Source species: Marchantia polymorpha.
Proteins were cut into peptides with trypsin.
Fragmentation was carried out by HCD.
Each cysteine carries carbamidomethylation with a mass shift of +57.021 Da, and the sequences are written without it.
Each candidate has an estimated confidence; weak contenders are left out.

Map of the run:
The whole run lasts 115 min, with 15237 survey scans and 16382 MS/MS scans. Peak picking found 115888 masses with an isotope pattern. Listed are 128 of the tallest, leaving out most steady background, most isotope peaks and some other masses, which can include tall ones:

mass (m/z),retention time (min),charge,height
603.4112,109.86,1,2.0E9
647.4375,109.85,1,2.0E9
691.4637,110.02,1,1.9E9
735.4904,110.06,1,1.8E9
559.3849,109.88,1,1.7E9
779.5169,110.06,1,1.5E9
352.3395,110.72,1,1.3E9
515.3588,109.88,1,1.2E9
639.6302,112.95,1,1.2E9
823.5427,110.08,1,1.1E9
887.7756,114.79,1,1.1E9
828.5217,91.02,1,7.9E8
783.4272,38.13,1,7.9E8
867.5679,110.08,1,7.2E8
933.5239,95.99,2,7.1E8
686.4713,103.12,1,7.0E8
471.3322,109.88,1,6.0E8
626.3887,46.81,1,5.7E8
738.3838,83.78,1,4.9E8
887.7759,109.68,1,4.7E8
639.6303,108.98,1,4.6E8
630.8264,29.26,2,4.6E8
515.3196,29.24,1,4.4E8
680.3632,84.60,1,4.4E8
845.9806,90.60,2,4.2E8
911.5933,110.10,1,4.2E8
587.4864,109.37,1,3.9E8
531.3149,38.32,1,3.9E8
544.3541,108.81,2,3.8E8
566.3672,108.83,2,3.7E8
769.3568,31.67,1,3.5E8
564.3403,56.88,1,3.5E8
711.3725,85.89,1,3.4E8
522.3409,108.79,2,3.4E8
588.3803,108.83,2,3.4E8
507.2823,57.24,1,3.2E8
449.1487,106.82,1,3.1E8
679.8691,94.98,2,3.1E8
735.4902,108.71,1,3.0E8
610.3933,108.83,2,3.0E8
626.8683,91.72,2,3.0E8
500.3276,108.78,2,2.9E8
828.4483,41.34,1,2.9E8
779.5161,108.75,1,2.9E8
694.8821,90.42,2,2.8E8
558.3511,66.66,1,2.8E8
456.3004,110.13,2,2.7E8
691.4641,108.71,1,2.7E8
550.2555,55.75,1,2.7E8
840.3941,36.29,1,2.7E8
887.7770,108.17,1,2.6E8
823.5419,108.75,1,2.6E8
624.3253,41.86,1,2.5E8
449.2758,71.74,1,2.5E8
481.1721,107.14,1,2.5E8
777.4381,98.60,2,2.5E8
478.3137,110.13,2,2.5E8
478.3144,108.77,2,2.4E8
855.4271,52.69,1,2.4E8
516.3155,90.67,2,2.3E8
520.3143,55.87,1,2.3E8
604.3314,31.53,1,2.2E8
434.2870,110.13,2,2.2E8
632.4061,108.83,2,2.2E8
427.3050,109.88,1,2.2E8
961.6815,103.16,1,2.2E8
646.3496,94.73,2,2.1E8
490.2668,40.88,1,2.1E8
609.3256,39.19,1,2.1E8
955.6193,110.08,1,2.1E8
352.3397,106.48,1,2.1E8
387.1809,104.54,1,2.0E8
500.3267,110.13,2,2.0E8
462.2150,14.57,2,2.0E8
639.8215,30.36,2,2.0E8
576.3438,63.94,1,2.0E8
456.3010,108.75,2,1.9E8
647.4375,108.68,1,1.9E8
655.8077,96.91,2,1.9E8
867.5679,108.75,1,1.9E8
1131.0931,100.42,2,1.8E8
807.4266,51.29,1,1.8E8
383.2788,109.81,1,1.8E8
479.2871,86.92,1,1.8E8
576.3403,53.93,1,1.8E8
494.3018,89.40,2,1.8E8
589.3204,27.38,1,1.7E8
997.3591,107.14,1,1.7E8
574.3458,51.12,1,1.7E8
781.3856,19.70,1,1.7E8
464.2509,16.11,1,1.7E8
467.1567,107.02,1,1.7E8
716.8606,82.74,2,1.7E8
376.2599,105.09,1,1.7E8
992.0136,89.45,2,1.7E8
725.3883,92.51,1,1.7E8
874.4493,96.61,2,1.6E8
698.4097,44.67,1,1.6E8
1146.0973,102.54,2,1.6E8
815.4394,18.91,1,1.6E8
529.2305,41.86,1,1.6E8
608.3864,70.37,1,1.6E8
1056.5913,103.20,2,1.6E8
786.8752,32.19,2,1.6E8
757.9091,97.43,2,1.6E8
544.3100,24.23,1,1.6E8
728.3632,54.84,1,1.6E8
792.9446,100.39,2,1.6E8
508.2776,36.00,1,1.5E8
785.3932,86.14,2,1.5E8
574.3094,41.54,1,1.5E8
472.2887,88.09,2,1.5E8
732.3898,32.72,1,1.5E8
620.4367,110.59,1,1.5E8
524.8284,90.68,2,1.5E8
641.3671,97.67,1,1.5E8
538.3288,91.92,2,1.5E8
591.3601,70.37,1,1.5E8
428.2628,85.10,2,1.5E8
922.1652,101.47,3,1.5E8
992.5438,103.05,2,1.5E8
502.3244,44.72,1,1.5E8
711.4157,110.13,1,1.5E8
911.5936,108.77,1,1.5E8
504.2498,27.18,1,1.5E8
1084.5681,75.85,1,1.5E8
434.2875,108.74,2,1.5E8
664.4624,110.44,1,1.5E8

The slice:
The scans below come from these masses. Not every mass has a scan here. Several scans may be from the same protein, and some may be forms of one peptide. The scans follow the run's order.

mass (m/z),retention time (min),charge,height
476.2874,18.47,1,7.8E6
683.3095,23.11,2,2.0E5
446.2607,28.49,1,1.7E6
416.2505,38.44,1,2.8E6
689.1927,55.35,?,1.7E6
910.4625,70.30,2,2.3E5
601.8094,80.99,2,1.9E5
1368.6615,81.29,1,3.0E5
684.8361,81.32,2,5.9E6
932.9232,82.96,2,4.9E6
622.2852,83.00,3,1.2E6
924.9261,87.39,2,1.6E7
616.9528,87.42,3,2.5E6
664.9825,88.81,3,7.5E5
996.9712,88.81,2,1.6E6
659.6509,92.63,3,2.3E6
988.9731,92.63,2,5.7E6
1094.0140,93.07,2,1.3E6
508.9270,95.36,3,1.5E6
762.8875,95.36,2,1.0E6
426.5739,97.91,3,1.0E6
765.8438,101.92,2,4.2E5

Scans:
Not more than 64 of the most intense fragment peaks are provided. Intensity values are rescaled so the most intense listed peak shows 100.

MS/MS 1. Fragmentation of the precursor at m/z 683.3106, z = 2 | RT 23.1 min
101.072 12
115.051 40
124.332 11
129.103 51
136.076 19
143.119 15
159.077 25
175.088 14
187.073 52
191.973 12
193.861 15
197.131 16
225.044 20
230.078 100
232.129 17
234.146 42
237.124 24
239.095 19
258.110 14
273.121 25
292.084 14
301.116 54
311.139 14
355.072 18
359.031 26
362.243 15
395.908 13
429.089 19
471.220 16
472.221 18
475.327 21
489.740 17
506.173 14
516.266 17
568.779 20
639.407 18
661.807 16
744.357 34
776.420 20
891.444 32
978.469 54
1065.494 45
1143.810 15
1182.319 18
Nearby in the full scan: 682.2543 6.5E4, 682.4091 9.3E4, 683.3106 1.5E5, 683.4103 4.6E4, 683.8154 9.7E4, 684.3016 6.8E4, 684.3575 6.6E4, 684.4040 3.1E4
Match: (carb)-ADASSDDADLKSK (fairly confident, 85%) / none of these (doubtful, 15%)
Fragment assignments: 234.146 y2, 362.243 y3, 475.327 y4, 776.420 y7, 891.444 y8, 978.469 y9, 489.740 y9²⁺, 568.779 y11²⁺, 115.051 b1, 230.078 b2, 301.116 b3, 129.103 y1-H2O, 273.121 a3, 159.077 internal AS, 187.073 internal DA

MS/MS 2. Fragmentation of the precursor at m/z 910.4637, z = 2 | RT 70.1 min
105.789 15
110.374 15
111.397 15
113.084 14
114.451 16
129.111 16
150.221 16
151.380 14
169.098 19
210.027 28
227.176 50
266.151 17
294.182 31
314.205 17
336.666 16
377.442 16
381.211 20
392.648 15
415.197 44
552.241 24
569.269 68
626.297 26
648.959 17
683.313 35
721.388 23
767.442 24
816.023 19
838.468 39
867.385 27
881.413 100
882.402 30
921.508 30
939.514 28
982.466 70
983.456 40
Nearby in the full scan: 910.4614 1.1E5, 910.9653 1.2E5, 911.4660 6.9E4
Match: APPVSSSIVTPTGGPGPGAGN (fairly confident, 90%)
Fragment assignments: 415.197 y5, 569.269 y7, 626.297 y8, 683.313 y9, 881.413 y11, 982.466 y12, 169.098 b2, 266.151 b3, 838.468 b9, 939.514 b10, 552.241 y7-NH3, 721.388 b8-H2O, 921.508 b10-H2O, 294.182 internal PPV, 381.211 internal PPVS

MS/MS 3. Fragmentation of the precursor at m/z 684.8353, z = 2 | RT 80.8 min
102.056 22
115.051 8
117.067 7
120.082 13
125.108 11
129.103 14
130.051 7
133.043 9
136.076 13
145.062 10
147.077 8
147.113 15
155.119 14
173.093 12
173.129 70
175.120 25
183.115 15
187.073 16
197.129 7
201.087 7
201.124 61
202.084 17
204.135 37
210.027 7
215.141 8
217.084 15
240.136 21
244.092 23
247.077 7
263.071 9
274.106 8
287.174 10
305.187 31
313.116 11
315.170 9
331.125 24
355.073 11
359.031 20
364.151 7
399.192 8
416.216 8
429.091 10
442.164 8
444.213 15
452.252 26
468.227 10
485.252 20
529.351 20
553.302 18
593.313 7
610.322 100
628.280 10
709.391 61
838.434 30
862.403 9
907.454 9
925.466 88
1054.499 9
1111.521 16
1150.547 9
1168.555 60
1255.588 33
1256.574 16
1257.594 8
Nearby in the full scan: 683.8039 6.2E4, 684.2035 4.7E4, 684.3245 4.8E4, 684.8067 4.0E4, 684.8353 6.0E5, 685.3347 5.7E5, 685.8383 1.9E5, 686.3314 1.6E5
Match: LSGGESEVGTFTGK (confident, 99%)
Fragment assignments: 147.113 y1, 204.135 y2, 305.187 y3, 452.252 y4, 553.302 y5, 610.322 y6, 709.391 y7, 838.434 y8, 925.466 y9, 1111.521 y11, 1168.555 y12, 1255.588 y13, 201.124 b2, 315.170 b4, 444.213 b5, 129.103 y1-H2O, 287.174 y3-H2O, 907.454 y9-H2O, 1150.547 y12-H2O, 183.115 b2-H2O, 240.136 b3-H2O, 173.129 a2, 416.216 a5, 115.051 internal GG, 117.067 internal SG-CO, 145.062 internal SG, 187.073 internal GE, 202.084 internal SGG, 217.084 internal ES, 244.092 internal GGE, 274.106 internal GES, 331.125 internal SGGE, 102.056 immonium E, 120.082 immonium F

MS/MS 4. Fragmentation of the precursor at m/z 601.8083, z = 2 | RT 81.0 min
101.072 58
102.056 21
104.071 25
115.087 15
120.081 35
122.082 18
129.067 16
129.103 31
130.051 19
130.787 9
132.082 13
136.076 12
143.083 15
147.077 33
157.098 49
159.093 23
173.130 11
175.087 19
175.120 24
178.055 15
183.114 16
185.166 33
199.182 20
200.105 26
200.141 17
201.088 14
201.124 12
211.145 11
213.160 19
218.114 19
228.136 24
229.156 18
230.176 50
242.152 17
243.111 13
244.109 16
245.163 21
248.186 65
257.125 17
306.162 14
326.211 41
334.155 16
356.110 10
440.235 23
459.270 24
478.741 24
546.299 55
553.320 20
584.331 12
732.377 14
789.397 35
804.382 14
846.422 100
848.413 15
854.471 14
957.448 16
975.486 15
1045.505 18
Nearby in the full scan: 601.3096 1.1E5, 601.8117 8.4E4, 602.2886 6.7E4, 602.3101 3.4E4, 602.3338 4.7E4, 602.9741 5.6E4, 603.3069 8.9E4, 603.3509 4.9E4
Match: VGAQGGWSGQVR as its M+1 isotope (confident, 99%)
Fragment assignments: 175.120 y1, 459.270 y4, 546.299 y5, 732.377 y6, 789.397 y7, 846.422 y8, 1045.505 y10, 157.098 b2, 228.136 b3, 957.448 y9-NH3, 478.741 y9-H2O²⁺, 129.103 a2, 200.141 a3, 243.111 internal QGG, 257.125 internal GAQ, 101.072 immonium Q, 159.093 immonium W

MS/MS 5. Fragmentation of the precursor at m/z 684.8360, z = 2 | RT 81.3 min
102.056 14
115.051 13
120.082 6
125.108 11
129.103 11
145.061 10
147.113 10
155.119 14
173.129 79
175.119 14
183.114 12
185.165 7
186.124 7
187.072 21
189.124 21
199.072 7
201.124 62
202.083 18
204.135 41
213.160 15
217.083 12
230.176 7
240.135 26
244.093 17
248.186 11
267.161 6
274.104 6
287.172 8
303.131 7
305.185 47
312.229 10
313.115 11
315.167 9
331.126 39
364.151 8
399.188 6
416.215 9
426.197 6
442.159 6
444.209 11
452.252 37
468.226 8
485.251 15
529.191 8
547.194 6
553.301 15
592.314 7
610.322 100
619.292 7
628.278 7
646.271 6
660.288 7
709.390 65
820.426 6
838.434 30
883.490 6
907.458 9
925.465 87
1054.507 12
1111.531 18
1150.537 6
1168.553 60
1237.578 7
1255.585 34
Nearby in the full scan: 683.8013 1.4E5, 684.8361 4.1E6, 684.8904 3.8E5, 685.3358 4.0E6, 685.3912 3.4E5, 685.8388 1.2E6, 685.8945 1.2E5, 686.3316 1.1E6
The same precursor as scan 3. Recurring here: scan 3's y5, y6, y7, y8, y9, y11, y12 and y13.
Match: LSGGESEVGTFTGK (confident, 99%)
Fragment assignments: 147.113 y1, 204.135 y2, 305.185 y3, 452.252 y4, 553.301 y5, 610.322 y6, 709.390 y7, 838.434 y8, 925.465 y9, 1054.507 y10, 1111.531 y11, 1168.553 y12, 1255.585 y13, 201.124 b2, 315.167 b4, 444.209 b5, 660.288 b7, 129.103 y1-H2O, 186.124 y2-H2O, 287.172 y3-H2O, 592.314 y6-H2O, 820.426 y8-H2O, 907.458 y9-H2O, 1150.537 y12-H2O, 1237.578 y13-H2O, 619.292 y13-H2O²⁺, 183.114 b2-H2O, 240.135 b3-H2O, 426.197 b5-H2O, 173.129 a2, 416.215 a5, 115.051 internal GG, 145.061 internal SG, 187.072 internal GE, 199.072 internal ES-H2O, 202.083 internal SGG, 217.083 internal ES, 244.093 internal GGE, 274.104 internal GES, 331.126 internal SGGE, 102.056 immonium E, 120.082 immonium F

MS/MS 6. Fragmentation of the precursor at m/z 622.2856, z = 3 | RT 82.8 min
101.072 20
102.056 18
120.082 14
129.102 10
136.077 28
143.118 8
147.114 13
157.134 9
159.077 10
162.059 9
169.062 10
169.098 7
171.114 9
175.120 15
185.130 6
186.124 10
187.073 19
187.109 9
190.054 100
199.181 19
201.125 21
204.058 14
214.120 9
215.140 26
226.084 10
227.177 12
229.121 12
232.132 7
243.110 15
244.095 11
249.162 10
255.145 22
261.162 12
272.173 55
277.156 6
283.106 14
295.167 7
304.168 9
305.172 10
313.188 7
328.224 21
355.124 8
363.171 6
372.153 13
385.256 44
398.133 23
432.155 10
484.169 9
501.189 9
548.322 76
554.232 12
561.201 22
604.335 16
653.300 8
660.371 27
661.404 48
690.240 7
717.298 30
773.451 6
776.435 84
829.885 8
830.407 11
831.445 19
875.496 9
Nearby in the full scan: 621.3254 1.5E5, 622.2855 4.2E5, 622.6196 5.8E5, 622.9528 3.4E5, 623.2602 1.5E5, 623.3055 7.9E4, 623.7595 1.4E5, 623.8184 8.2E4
Match: (ac)-M(ox)QNEEGENVDLYIPR (confident, 99%)
Fragment assignments: 175.120 y1, 272.173 y2, 385.256 y3, 548.322 y4, 661.404 y5, 776.435 y6, 875.496 y7, 190.054 b1, 432.155 b3, 561.201 b4, 690.240 b5, 255.145 y2-NH3, 829.885 y14-NH3²⁺, 162.059 a1, 159.077 internal EG-CO, 169.062 internal EG-H2O, 186.124 internal NV-CO, 187.073 internal EG, 201.125 internal DL-CO, 214.120 internal NV, 226.084 internal NE-H2O, 229.121 internal DL, 243.110 internal QN, 244.095 internal NE, 249.162 internal LY-CO, 277.156 internal LY, 372.153 internal QNE, 101.072 immonium Q, 102.056 immonium E, 136.077 immonium Y

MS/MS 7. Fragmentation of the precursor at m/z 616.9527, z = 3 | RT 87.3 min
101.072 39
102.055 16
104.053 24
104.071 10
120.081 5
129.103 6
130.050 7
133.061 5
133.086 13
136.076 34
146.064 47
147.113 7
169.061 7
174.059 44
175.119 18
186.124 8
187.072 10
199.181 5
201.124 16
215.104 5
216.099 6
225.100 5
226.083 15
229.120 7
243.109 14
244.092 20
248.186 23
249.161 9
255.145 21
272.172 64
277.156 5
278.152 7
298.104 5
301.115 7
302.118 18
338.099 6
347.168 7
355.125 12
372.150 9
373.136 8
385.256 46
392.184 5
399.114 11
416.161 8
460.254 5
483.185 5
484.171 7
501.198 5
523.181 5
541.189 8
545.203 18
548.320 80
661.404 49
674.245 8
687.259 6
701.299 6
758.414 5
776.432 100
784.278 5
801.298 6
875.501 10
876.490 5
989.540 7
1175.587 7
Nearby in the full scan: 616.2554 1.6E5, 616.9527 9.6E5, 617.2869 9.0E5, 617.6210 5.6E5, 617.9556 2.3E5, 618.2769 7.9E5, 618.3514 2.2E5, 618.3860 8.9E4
Relative to scan 6, this peptide measures about 16.00 Da lighter. Recurring here: scan 6's y1, y2, y3, y4, y5, y6 and y7. Moved by the same mass: that scan's b1 to 174.059, b3 to 416.161, b4 to 545.203, b5 to 674.245.
Match: (ac)-MQNEEGENVDLYIPR (confident, 99%)
Fragment assignments: 175.119 y1, 272.172 y2, 385.256 y3, 548.320 y4, 661.404 y5, 776.432 y6, 875.501 y7, 989.540 y8, 174.059 b1, 302.118 b2, 416.161 b3, 545.203 b4, 674.245 b5, 255.145 y2-NH3, 758.414 y6-H2O, 146.064 a1, 169.061 internal EG-H2O, 187.072 internal EG, 201.124 internal DL-CO, 215.104 internal VD, 216.099 internal NE-CO, 226.083 internal NE-H2O, 229.120 internal DL, 243.109 internal QN, 244.092 internal NE, 249.161 internal LY-CO, 277.156 internal LY, 301.115 internal GEN, 355.125 internal NEE-H2O, 372.150 internal QNE, 373.136 internal NEE, 392.184 internal DLY, 501.198 internal QNEE, 101.072 immonium Q, 102.055 immonium E, 104.053 immonium M, 136.076 immonium Y

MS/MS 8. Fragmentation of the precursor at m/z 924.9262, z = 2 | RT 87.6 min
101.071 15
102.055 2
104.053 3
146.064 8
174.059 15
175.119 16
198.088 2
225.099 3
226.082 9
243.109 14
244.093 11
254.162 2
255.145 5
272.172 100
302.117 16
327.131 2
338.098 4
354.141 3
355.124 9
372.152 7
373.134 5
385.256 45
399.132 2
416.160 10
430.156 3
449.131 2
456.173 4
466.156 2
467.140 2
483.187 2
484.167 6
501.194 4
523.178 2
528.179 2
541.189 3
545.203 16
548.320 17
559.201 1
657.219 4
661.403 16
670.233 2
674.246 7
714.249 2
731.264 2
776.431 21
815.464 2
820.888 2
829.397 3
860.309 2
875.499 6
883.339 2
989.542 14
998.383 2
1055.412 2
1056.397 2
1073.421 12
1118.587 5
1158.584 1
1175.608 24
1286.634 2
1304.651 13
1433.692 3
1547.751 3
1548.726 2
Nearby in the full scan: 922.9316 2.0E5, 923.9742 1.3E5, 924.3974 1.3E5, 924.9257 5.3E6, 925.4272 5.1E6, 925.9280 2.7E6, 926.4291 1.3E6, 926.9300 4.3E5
The same neutral mass as scan 7, at another charge and at about the same time. Shared peaks include scan 7's y1, y2, y3, y4, y5, y6, y7 and y8.
Match: (ac)-MQNEEGENVDLYIPR (confident, 99%)
Fragment assignments: 175.119 y1, 272.172 y2, 385.256 y3, 548.320 y4, 661.403 y5, 776.431 y6, 875.499 y7, 989.542 y8, 1118.587 y9, 1175.608 y10, 1304.651 y11, 1433.692 y12, 174.059 b1, 302.117 b2, 416.160 b3, 545.203 b4, 674.246 b5, 731.264 b6, 860.309 b7, 1073.421 b9, 254.162 y2-H2O, 255.145 y2-NH3, 1158.584 y10-NH3, 1286.634 y11-H2O, 829.397 y14-H2O²⁺, 399.132 b3-NH3, 528.179 b4-NH3, 657.219 b5-NH3, 1055.412 b9-H2O, 1056.397 b9-NH3, 146.064 a1, 226.082 internal NE-H2O, 243.109 internal QN, 244.093 internal NE, 354.141 internal QNE-H2O, 355.124 internal NEE-H2O, 372.152 internal QNE, 373.134 internal NEE, 430.156 internal NEEG, 501.194 internal QNEE, 101.071 immonium Q, 102.055 immonium E, 104.053 immonium M

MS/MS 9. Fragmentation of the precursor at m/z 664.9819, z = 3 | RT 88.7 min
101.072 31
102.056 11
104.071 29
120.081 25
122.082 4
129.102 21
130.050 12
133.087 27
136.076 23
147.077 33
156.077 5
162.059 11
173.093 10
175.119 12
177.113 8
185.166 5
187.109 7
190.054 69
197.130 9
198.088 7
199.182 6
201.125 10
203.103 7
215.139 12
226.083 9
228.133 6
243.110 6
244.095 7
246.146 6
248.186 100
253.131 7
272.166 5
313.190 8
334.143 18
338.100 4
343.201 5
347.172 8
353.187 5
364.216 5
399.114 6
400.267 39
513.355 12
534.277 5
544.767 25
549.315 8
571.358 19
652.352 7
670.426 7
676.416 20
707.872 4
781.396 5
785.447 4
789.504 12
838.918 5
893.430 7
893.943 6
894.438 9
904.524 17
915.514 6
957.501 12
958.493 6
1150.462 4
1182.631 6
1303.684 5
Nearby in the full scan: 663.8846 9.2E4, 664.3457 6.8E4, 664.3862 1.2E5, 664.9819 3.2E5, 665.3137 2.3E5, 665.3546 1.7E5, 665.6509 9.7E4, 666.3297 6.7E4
Relative to scan 6, this peptide measures about 128.09 Da heavier. Recurring here: that scan's b1. Moved by the same mass: that scan's y2 to 400.267 (y3 here), y3 to 513.355 (y4 here), y4 to 676.416 (y5 here), y5 to 789.504 (y6 here), y6 to 904.524 (y7 here).
Match: (ac)-M(ox)QNEEGENVDLYIPRK (confident, 99%)
Fragment assignments: 400.267 y3, 513.355 y4, 676.416 y5, 789.504 y6, 904.524 y7, 1303.684 y11, 652.352 y11²⁺, 781.396 y13²⁺, 190.054 b1, 129.102 y1-H2O, 707.872 y12-H2O²⁺, 893.430 y15-H2O²⁺, 893.943 y15-NH3²⁺, 162.059 a1, 101.072 immonium Q, 102.056 immonium E, 136.076 immonium Y, 894.438 y15-NH3²⁺ isotope

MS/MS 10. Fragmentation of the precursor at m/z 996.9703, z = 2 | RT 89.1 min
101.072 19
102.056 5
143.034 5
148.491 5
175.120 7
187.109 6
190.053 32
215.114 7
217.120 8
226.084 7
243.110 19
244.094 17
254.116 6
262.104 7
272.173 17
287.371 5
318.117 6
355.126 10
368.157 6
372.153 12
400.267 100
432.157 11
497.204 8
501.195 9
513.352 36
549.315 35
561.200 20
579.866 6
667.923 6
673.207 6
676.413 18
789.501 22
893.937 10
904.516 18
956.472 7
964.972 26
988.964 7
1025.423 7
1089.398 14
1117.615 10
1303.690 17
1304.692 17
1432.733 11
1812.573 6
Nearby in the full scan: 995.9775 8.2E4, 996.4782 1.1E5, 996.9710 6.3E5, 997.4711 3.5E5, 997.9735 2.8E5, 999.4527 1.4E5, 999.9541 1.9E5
Same neutral mass as scan 9, in a different charge state and at about the same time. Recurring here: that scan's b1, y3, y4, y5, y6, y7 and y11.
Match: (ac)-M(ox)QNEEGENVDLYIPRK (confident, 99%)
Fragment assignments: 400.267 y3, 513.352 y4, 676.413 y5, 789.501 y6, 904.516 y7, 1117.615 y9, 1303.690 y11, 1432.733 y12, 190.053 b1, 318.117 b2, 432.157 b3, 561.200 b4, 1089.398 b9, 893.937 y15-NH3²⁺, 254.116 b2-CH4SO, 368.157 b3-CH4SO, 673.207 b5-NH3, 1025.423 b9-CH4SO, 964.972 p-CH4SO²⁺, 215.114 internal QN-CO, 226.084 internal NE-H2O, 243.110 internal QN, 244.094 internal NE, 372.153 internal QNE, 501.195 internal QNEE, 101.072 immonium Q, 102.056 immonium E, 1304.692 y11 isotope

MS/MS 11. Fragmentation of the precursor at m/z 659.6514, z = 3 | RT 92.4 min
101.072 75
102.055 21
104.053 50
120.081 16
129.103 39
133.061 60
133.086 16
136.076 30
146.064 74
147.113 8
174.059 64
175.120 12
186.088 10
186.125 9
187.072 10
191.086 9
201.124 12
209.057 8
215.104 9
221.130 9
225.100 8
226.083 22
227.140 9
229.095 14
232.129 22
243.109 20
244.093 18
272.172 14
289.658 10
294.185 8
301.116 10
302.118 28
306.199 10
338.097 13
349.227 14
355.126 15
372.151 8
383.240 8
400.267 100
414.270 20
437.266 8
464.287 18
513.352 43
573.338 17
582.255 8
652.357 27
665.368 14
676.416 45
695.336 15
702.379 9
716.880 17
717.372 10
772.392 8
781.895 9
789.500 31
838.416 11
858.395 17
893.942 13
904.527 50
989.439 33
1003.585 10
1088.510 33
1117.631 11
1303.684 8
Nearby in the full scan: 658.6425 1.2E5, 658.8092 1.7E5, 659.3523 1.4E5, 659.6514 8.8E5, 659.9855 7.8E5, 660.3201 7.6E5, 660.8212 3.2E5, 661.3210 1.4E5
Against scan 9, the neutral mass is about 15.99 Da lighter. The peaks in common include that scan's y3, y4, y5, y6, y7 and y11²⁺. Shifted by that mass: that scan's b1 to 174.059.
Match: (ac)-MQNEEGENVDLYIPRK (confident, 99%)
Fragment assignments: 147.113 y1, 400.267 y3, 513.352 y4, 676.416 y5, 789.500 y6, 904.527 y7, 1003.585 y8, 1117.631 y9, 652.357 y11²⁺, 716.880 y12²⁺, 838.416 y14²⁺, 174.059 b1, 302.118 b2, 129.103 y1-H2O, 383.240 y3-NH3, 772.392 y13-H2O²⁺, 893.942 y15-NH3²⁺, 146.064 a1, 187.072 internal EG, 215.104 internal VD, 226.083 internal NE-H2O, 243.109 internal QN, 244.093 internal NE, 301.116 internal GEN, 372.151 internal QNE, 101.072 immonium Q, 102.055 immonium E, 104.053 immonium M, 136.076 immonium Y

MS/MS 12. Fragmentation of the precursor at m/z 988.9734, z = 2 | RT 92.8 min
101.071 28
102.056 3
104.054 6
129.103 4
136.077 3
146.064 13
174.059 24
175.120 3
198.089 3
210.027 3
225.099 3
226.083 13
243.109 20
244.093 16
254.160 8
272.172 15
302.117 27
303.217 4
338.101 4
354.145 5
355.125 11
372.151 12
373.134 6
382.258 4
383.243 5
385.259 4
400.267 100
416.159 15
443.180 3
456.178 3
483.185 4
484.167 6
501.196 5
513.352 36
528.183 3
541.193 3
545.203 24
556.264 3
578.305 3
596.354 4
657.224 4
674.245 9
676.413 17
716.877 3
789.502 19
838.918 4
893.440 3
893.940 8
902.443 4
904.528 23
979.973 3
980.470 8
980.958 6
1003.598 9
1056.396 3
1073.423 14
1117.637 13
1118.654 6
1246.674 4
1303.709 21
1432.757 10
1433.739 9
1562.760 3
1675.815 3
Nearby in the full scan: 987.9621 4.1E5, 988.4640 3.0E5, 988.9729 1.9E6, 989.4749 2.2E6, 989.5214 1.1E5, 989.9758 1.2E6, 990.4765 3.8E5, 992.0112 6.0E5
Same neutral mass as scan 11, in a different charge state and at about the same time. The peaks in common include scan 11's y3, y4, y5, y6, y7, y8, y9 and y12²⁺.
Match: (ac)-MQNEEGENVDLYIPRK (confident, 99%)
Fragment assignments: 303.217 y2, 400.267 y3, 513.352 y4, 676.413 y5, 789.502 y6, 904.528 y7, 1003.598 y8, 1117.637 y9, 1246.674 y10, 1303.709 y11, 1432.757 y12, 716.877 y12²⁺, 1675.815 y14, 902.443 y15²⁺, 174.059 b1, 302.117 b2, 416.159 b3, 545.203 b4, 674.245 b5, 1073.423 b9, 129.103 y1-H2O, 382.258 y3-H2O, 383.243 y3-NH3, 893.440 y15-H2O²⁺, 893.940 y15-NH3²⁺, 528.183 b4-NH3, 657.224 b5-NH3, 1056.396 b9-NH3, 146.064 a1, 979.973 p-H2O²⁺, 980.470 p-NH3²⁺, 226.083 internal NE-H2O, 243.109 internal QN, 244.093 internal NE, 254.160 internal PR, 355.125 internal NEE-H2O, 372.151 internal QNE, 373.134 internal NEE, 501.196 internal QNEE, 101.071 immonium Q, 102.056 immonium E, 104.054 immonium M, 136.077 immonium Y

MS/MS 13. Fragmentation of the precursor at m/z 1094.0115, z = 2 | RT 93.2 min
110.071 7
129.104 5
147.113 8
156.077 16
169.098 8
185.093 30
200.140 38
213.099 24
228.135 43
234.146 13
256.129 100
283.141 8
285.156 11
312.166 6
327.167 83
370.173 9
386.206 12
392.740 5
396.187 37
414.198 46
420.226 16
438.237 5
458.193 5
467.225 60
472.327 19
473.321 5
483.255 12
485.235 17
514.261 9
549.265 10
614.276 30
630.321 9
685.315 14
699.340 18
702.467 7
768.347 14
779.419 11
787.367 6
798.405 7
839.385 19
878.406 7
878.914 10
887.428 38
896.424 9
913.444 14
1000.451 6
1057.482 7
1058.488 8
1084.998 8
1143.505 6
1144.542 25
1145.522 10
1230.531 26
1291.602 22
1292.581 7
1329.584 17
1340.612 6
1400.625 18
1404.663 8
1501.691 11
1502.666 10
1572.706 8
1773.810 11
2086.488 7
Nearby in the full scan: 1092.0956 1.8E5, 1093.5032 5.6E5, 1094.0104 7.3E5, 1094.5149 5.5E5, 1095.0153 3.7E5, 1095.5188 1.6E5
Match: NIGEPASNLFSGSDVGQTTVGH (fairly confident, 90%)
Fragment assignments: 156.077 y1, 213.099 y2, 312.166 y3, 514.261 y5, 699.340 y7, 798.405 y8, 913.444 y9, 1000.451 y10, 1057.482 y11, 1144.542 y12, 1291.602 y13, 1404.663 y14, 1773.810 y18, 887.428 y18²⁺, 228.135 b2, 285.156 b3, 414.198 b4, 896.424 y9-NH3, 1501.691 y15-NH3, 878.406 y18-H2O²⁺, 878.914 y18-NH3²⁺, 396.187 b4-H2O, 200.140 a2, 386.206 a4, 1084.998 p-H2O²⁺, 256.129 internal PAS, 370.173 internal PASN, 483.255 internal PASNL, 630.321 internal PASNLF, 110.071 immonium H, 1058.488 y11 isotope

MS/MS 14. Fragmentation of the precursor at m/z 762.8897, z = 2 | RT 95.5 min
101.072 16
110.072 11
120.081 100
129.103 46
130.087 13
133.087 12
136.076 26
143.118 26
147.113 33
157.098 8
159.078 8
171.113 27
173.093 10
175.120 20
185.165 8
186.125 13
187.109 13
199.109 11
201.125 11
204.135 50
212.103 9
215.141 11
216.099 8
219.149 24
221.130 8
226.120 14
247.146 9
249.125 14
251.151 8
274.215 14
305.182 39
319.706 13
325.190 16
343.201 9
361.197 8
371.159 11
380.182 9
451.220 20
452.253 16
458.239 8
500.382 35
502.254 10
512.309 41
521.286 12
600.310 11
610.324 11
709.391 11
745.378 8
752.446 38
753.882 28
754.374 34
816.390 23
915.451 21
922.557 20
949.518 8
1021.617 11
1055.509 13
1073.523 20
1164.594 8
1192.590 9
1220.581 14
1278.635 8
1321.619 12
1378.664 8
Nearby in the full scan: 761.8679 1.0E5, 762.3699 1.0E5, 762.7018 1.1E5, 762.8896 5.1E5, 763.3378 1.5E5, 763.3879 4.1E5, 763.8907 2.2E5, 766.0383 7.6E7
Against scan 5, the neutral mass is about 156.11 Da heavier. The peaks in common include that scan's y1, y2, y3, y4, y6 and y7. Shifted by that mass: that scan's b5 to 600.310 (b6 here), b7 to 816.390 (b8 here).
Match: RLSGGESEVGTFTGK (confident, 99%)
Fragment assignments: 147.113 y1, 204.135 y2, 305.182 y3, 452.253 y4, 610.324 y6, 709.391 y7, 600.310 b6, 816.390 b8, 915.451 b9, 458.239 b9²⁺, 1073.523 b11, 1220.581 b12, 1321.619 b13, 1378.664 b14, 129.103 y1-H2O, 130.087 y1-NH3, 186.125 y2-H2O, 187.109 y2-NH3, 1055.509 b11-H2O, 753.882 p-H2O²⁺, 754.374 p-NH3²⁺, 157.098 internal VG, 159.078 internal GT, 201.125 internal LS, 221.130 internal TF-CO, 249.125 internal TF, 120.081 immonium F

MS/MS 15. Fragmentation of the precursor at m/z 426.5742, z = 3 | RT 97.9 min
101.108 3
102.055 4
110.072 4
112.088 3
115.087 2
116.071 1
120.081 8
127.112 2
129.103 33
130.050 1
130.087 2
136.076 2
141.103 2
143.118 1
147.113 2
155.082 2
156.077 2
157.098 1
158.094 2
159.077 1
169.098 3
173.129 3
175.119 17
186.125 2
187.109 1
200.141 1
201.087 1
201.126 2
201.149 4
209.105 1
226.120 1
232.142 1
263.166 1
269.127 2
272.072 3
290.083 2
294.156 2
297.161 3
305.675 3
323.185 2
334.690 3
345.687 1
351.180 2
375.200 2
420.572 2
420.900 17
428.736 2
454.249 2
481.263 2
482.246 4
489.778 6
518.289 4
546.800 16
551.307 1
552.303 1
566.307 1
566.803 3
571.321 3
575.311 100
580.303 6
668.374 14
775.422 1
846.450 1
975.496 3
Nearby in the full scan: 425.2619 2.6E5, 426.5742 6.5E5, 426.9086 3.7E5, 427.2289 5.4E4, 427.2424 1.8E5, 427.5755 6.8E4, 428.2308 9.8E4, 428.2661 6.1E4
Match: KGGGPGRPPVAER (confident, 99%)
Fragment assignments: 175.119 y1, 375.200 y3, 571.321 y5, 668.374 y6, 334.690 y6²⁺, 489.778 y9²⁺, 518.289 y10²⁺, 546.800 y11²⁺, 575.311 y12²⁺, 186.125 b2, 305.675 b7²⁺, 552.303 b12²⁺, 158.094 y1-NH3, 481.263 y9-NH3²⁺, 566.307 y12-H2O²⁺, 566.803 y12-NH3²⁺, 169.098 b2-NH3, 226.120 b3-NH3, 297.161 b7-NH3²⁺, 345.687 b8-NH3²⁺, 101.108 a1, 420.572 p-H2O³⁺, 420.900 p-NH3³⁺, 155.082 internal GP, 201.087 internal AE, 269.127 internal GGGP, 102.055 immonium E, 112.088 immonium R-NH3

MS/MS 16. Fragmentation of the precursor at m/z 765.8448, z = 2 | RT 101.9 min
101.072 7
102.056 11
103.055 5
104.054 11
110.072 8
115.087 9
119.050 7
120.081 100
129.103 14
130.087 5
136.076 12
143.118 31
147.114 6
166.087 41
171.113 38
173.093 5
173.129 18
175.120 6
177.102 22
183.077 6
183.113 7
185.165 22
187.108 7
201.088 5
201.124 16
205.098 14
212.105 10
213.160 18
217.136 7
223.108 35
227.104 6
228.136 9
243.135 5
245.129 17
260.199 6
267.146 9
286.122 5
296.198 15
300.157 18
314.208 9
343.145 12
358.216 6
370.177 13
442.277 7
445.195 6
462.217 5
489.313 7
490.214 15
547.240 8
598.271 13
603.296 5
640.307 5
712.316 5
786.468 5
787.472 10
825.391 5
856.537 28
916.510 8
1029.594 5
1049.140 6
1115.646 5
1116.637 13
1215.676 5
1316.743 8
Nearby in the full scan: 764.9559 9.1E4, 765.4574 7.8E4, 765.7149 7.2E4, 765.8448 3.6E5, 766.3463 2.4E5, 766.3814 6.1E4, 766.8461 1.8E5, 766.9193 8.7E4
Match: GLEMGSMLGGPMFGF (confident, 99%)
Fragment assignments: 166.087 y1, 223.108 y2, 370.177 y3, 598.271 y5, 712.316 y7, 825.391 y8, 171.113 b2, 300.157 b3, 205.098 y2-H2O, 143.118 a2, 212.105 internal GGP, 228.136 internal LGG, 286.122 internal GPM, 343.145 internal GGPM, 102.056 immonium E, 104.054 immonium M, 120.081 immonium F

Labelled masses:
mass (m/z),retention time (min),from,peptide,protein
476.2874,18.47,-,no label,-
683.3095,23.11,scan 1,(carb)-ADASSDDADLKSK,BAT2 N-terminal domain-containing protein (A0A176VQG3)
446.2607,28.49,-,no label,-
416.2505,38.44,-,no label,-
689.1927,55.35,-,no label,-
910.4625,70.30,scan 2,APPVSSSIVTPTGGPGPGAGN,BAT2 N-terminal domain-containing protein (A0A176VQG3)
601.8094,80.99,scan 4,VGAQGGWSGQVR as its M+1 isotope,BAT2 N-terminal domain-containing protein (A0A176VQG3)
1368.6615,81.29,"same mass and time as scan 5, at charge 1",LSGGESEVGTFTGK,BAT2 N-terminal domain-containing protein (A0A176VQG3)
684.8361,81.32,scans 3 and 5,LSGGESEVGTFTGK,BAT2 N-terminal domain-containing protein (A0A176VQG3)
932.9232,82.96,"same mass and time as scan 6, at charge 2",(ac)-M(ox)QNEEGENVDLYIPR,40S ribosomal protein S21 (A0A176W9D1)
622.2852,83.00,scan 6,(ac)-M(ox)QNEEGENVDLYIPR,40S ribosomal protein S21 (A0A176W9D1)
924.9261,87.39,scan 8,(ac)-MQNEEGENVDLYIPR,40S ribosomal protein S21 (A0A176W9D1)
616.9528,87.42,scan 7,(ac)-MQNEEGENVDLYIPR,40S ribosomal protein S21 (A0A176W9D1)
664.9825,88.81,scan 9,(ac)-M(ox)QNEEGENVDLYIPRK,40S ribosomal protein S21 (A0A176W9D1)
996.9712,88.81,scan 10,(ac)-M(ox)QNEEGENVDLYIPRK,40S ribosomal protein S21 (A0A176W9D1)
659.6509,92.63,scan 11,(ac)-MQNEEGENVDLYIPRK,40S ribosomal protein S21 (A0A176W9D1)
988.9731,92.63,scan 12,(ac)-MQNEEGENVDLYIPRK,40S ribosomal protein S21 (A0A176W9D1)
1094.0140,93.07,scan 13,NIGEPASNLFSGSDVGQTTVGH,BAT2 N-terminal domain-containing protein (A0A176VQG3)
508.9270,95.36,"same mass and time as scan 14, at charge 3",RLSGGESEVGTFTGK,BAT2 N-terminal domain-containing protein (A0A176VQG3)
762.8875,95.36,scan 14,RLSGGESEVGTFTGK,BAT2 N-terminal domain-containing protein (A0A176VQG3)
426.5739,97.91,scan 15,KGGGPGRPPVAER,BAT2 N-terminal domain-containing protein (A0A176VQG3)
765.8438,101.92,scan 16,GLEMGSMLGGPMFGF,BAT2 N-terminal domain-containing protein (A0A176VQG3)

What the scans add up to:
- Scans 1, 2, 3, 4, 5, 13, 14, 15 and 16: 8 peptides of BAT2 N-terminal domain-containing protein (AXG93_4291s1000, A0A176VQG3). These scans cover residues 2261-2273, 2276-2290, 2440-2454, 2737-2757, 2846-2870 and 2900-2921 of its 2921 residues.
- Scans 6, 7, 8, 9, 10, 11 and 12: 2 peptides of 40S ribosomal protein S21 (AXG93_1862s1290, A0A176W9D1). These scans cover residues 88-103 of its 168 residues.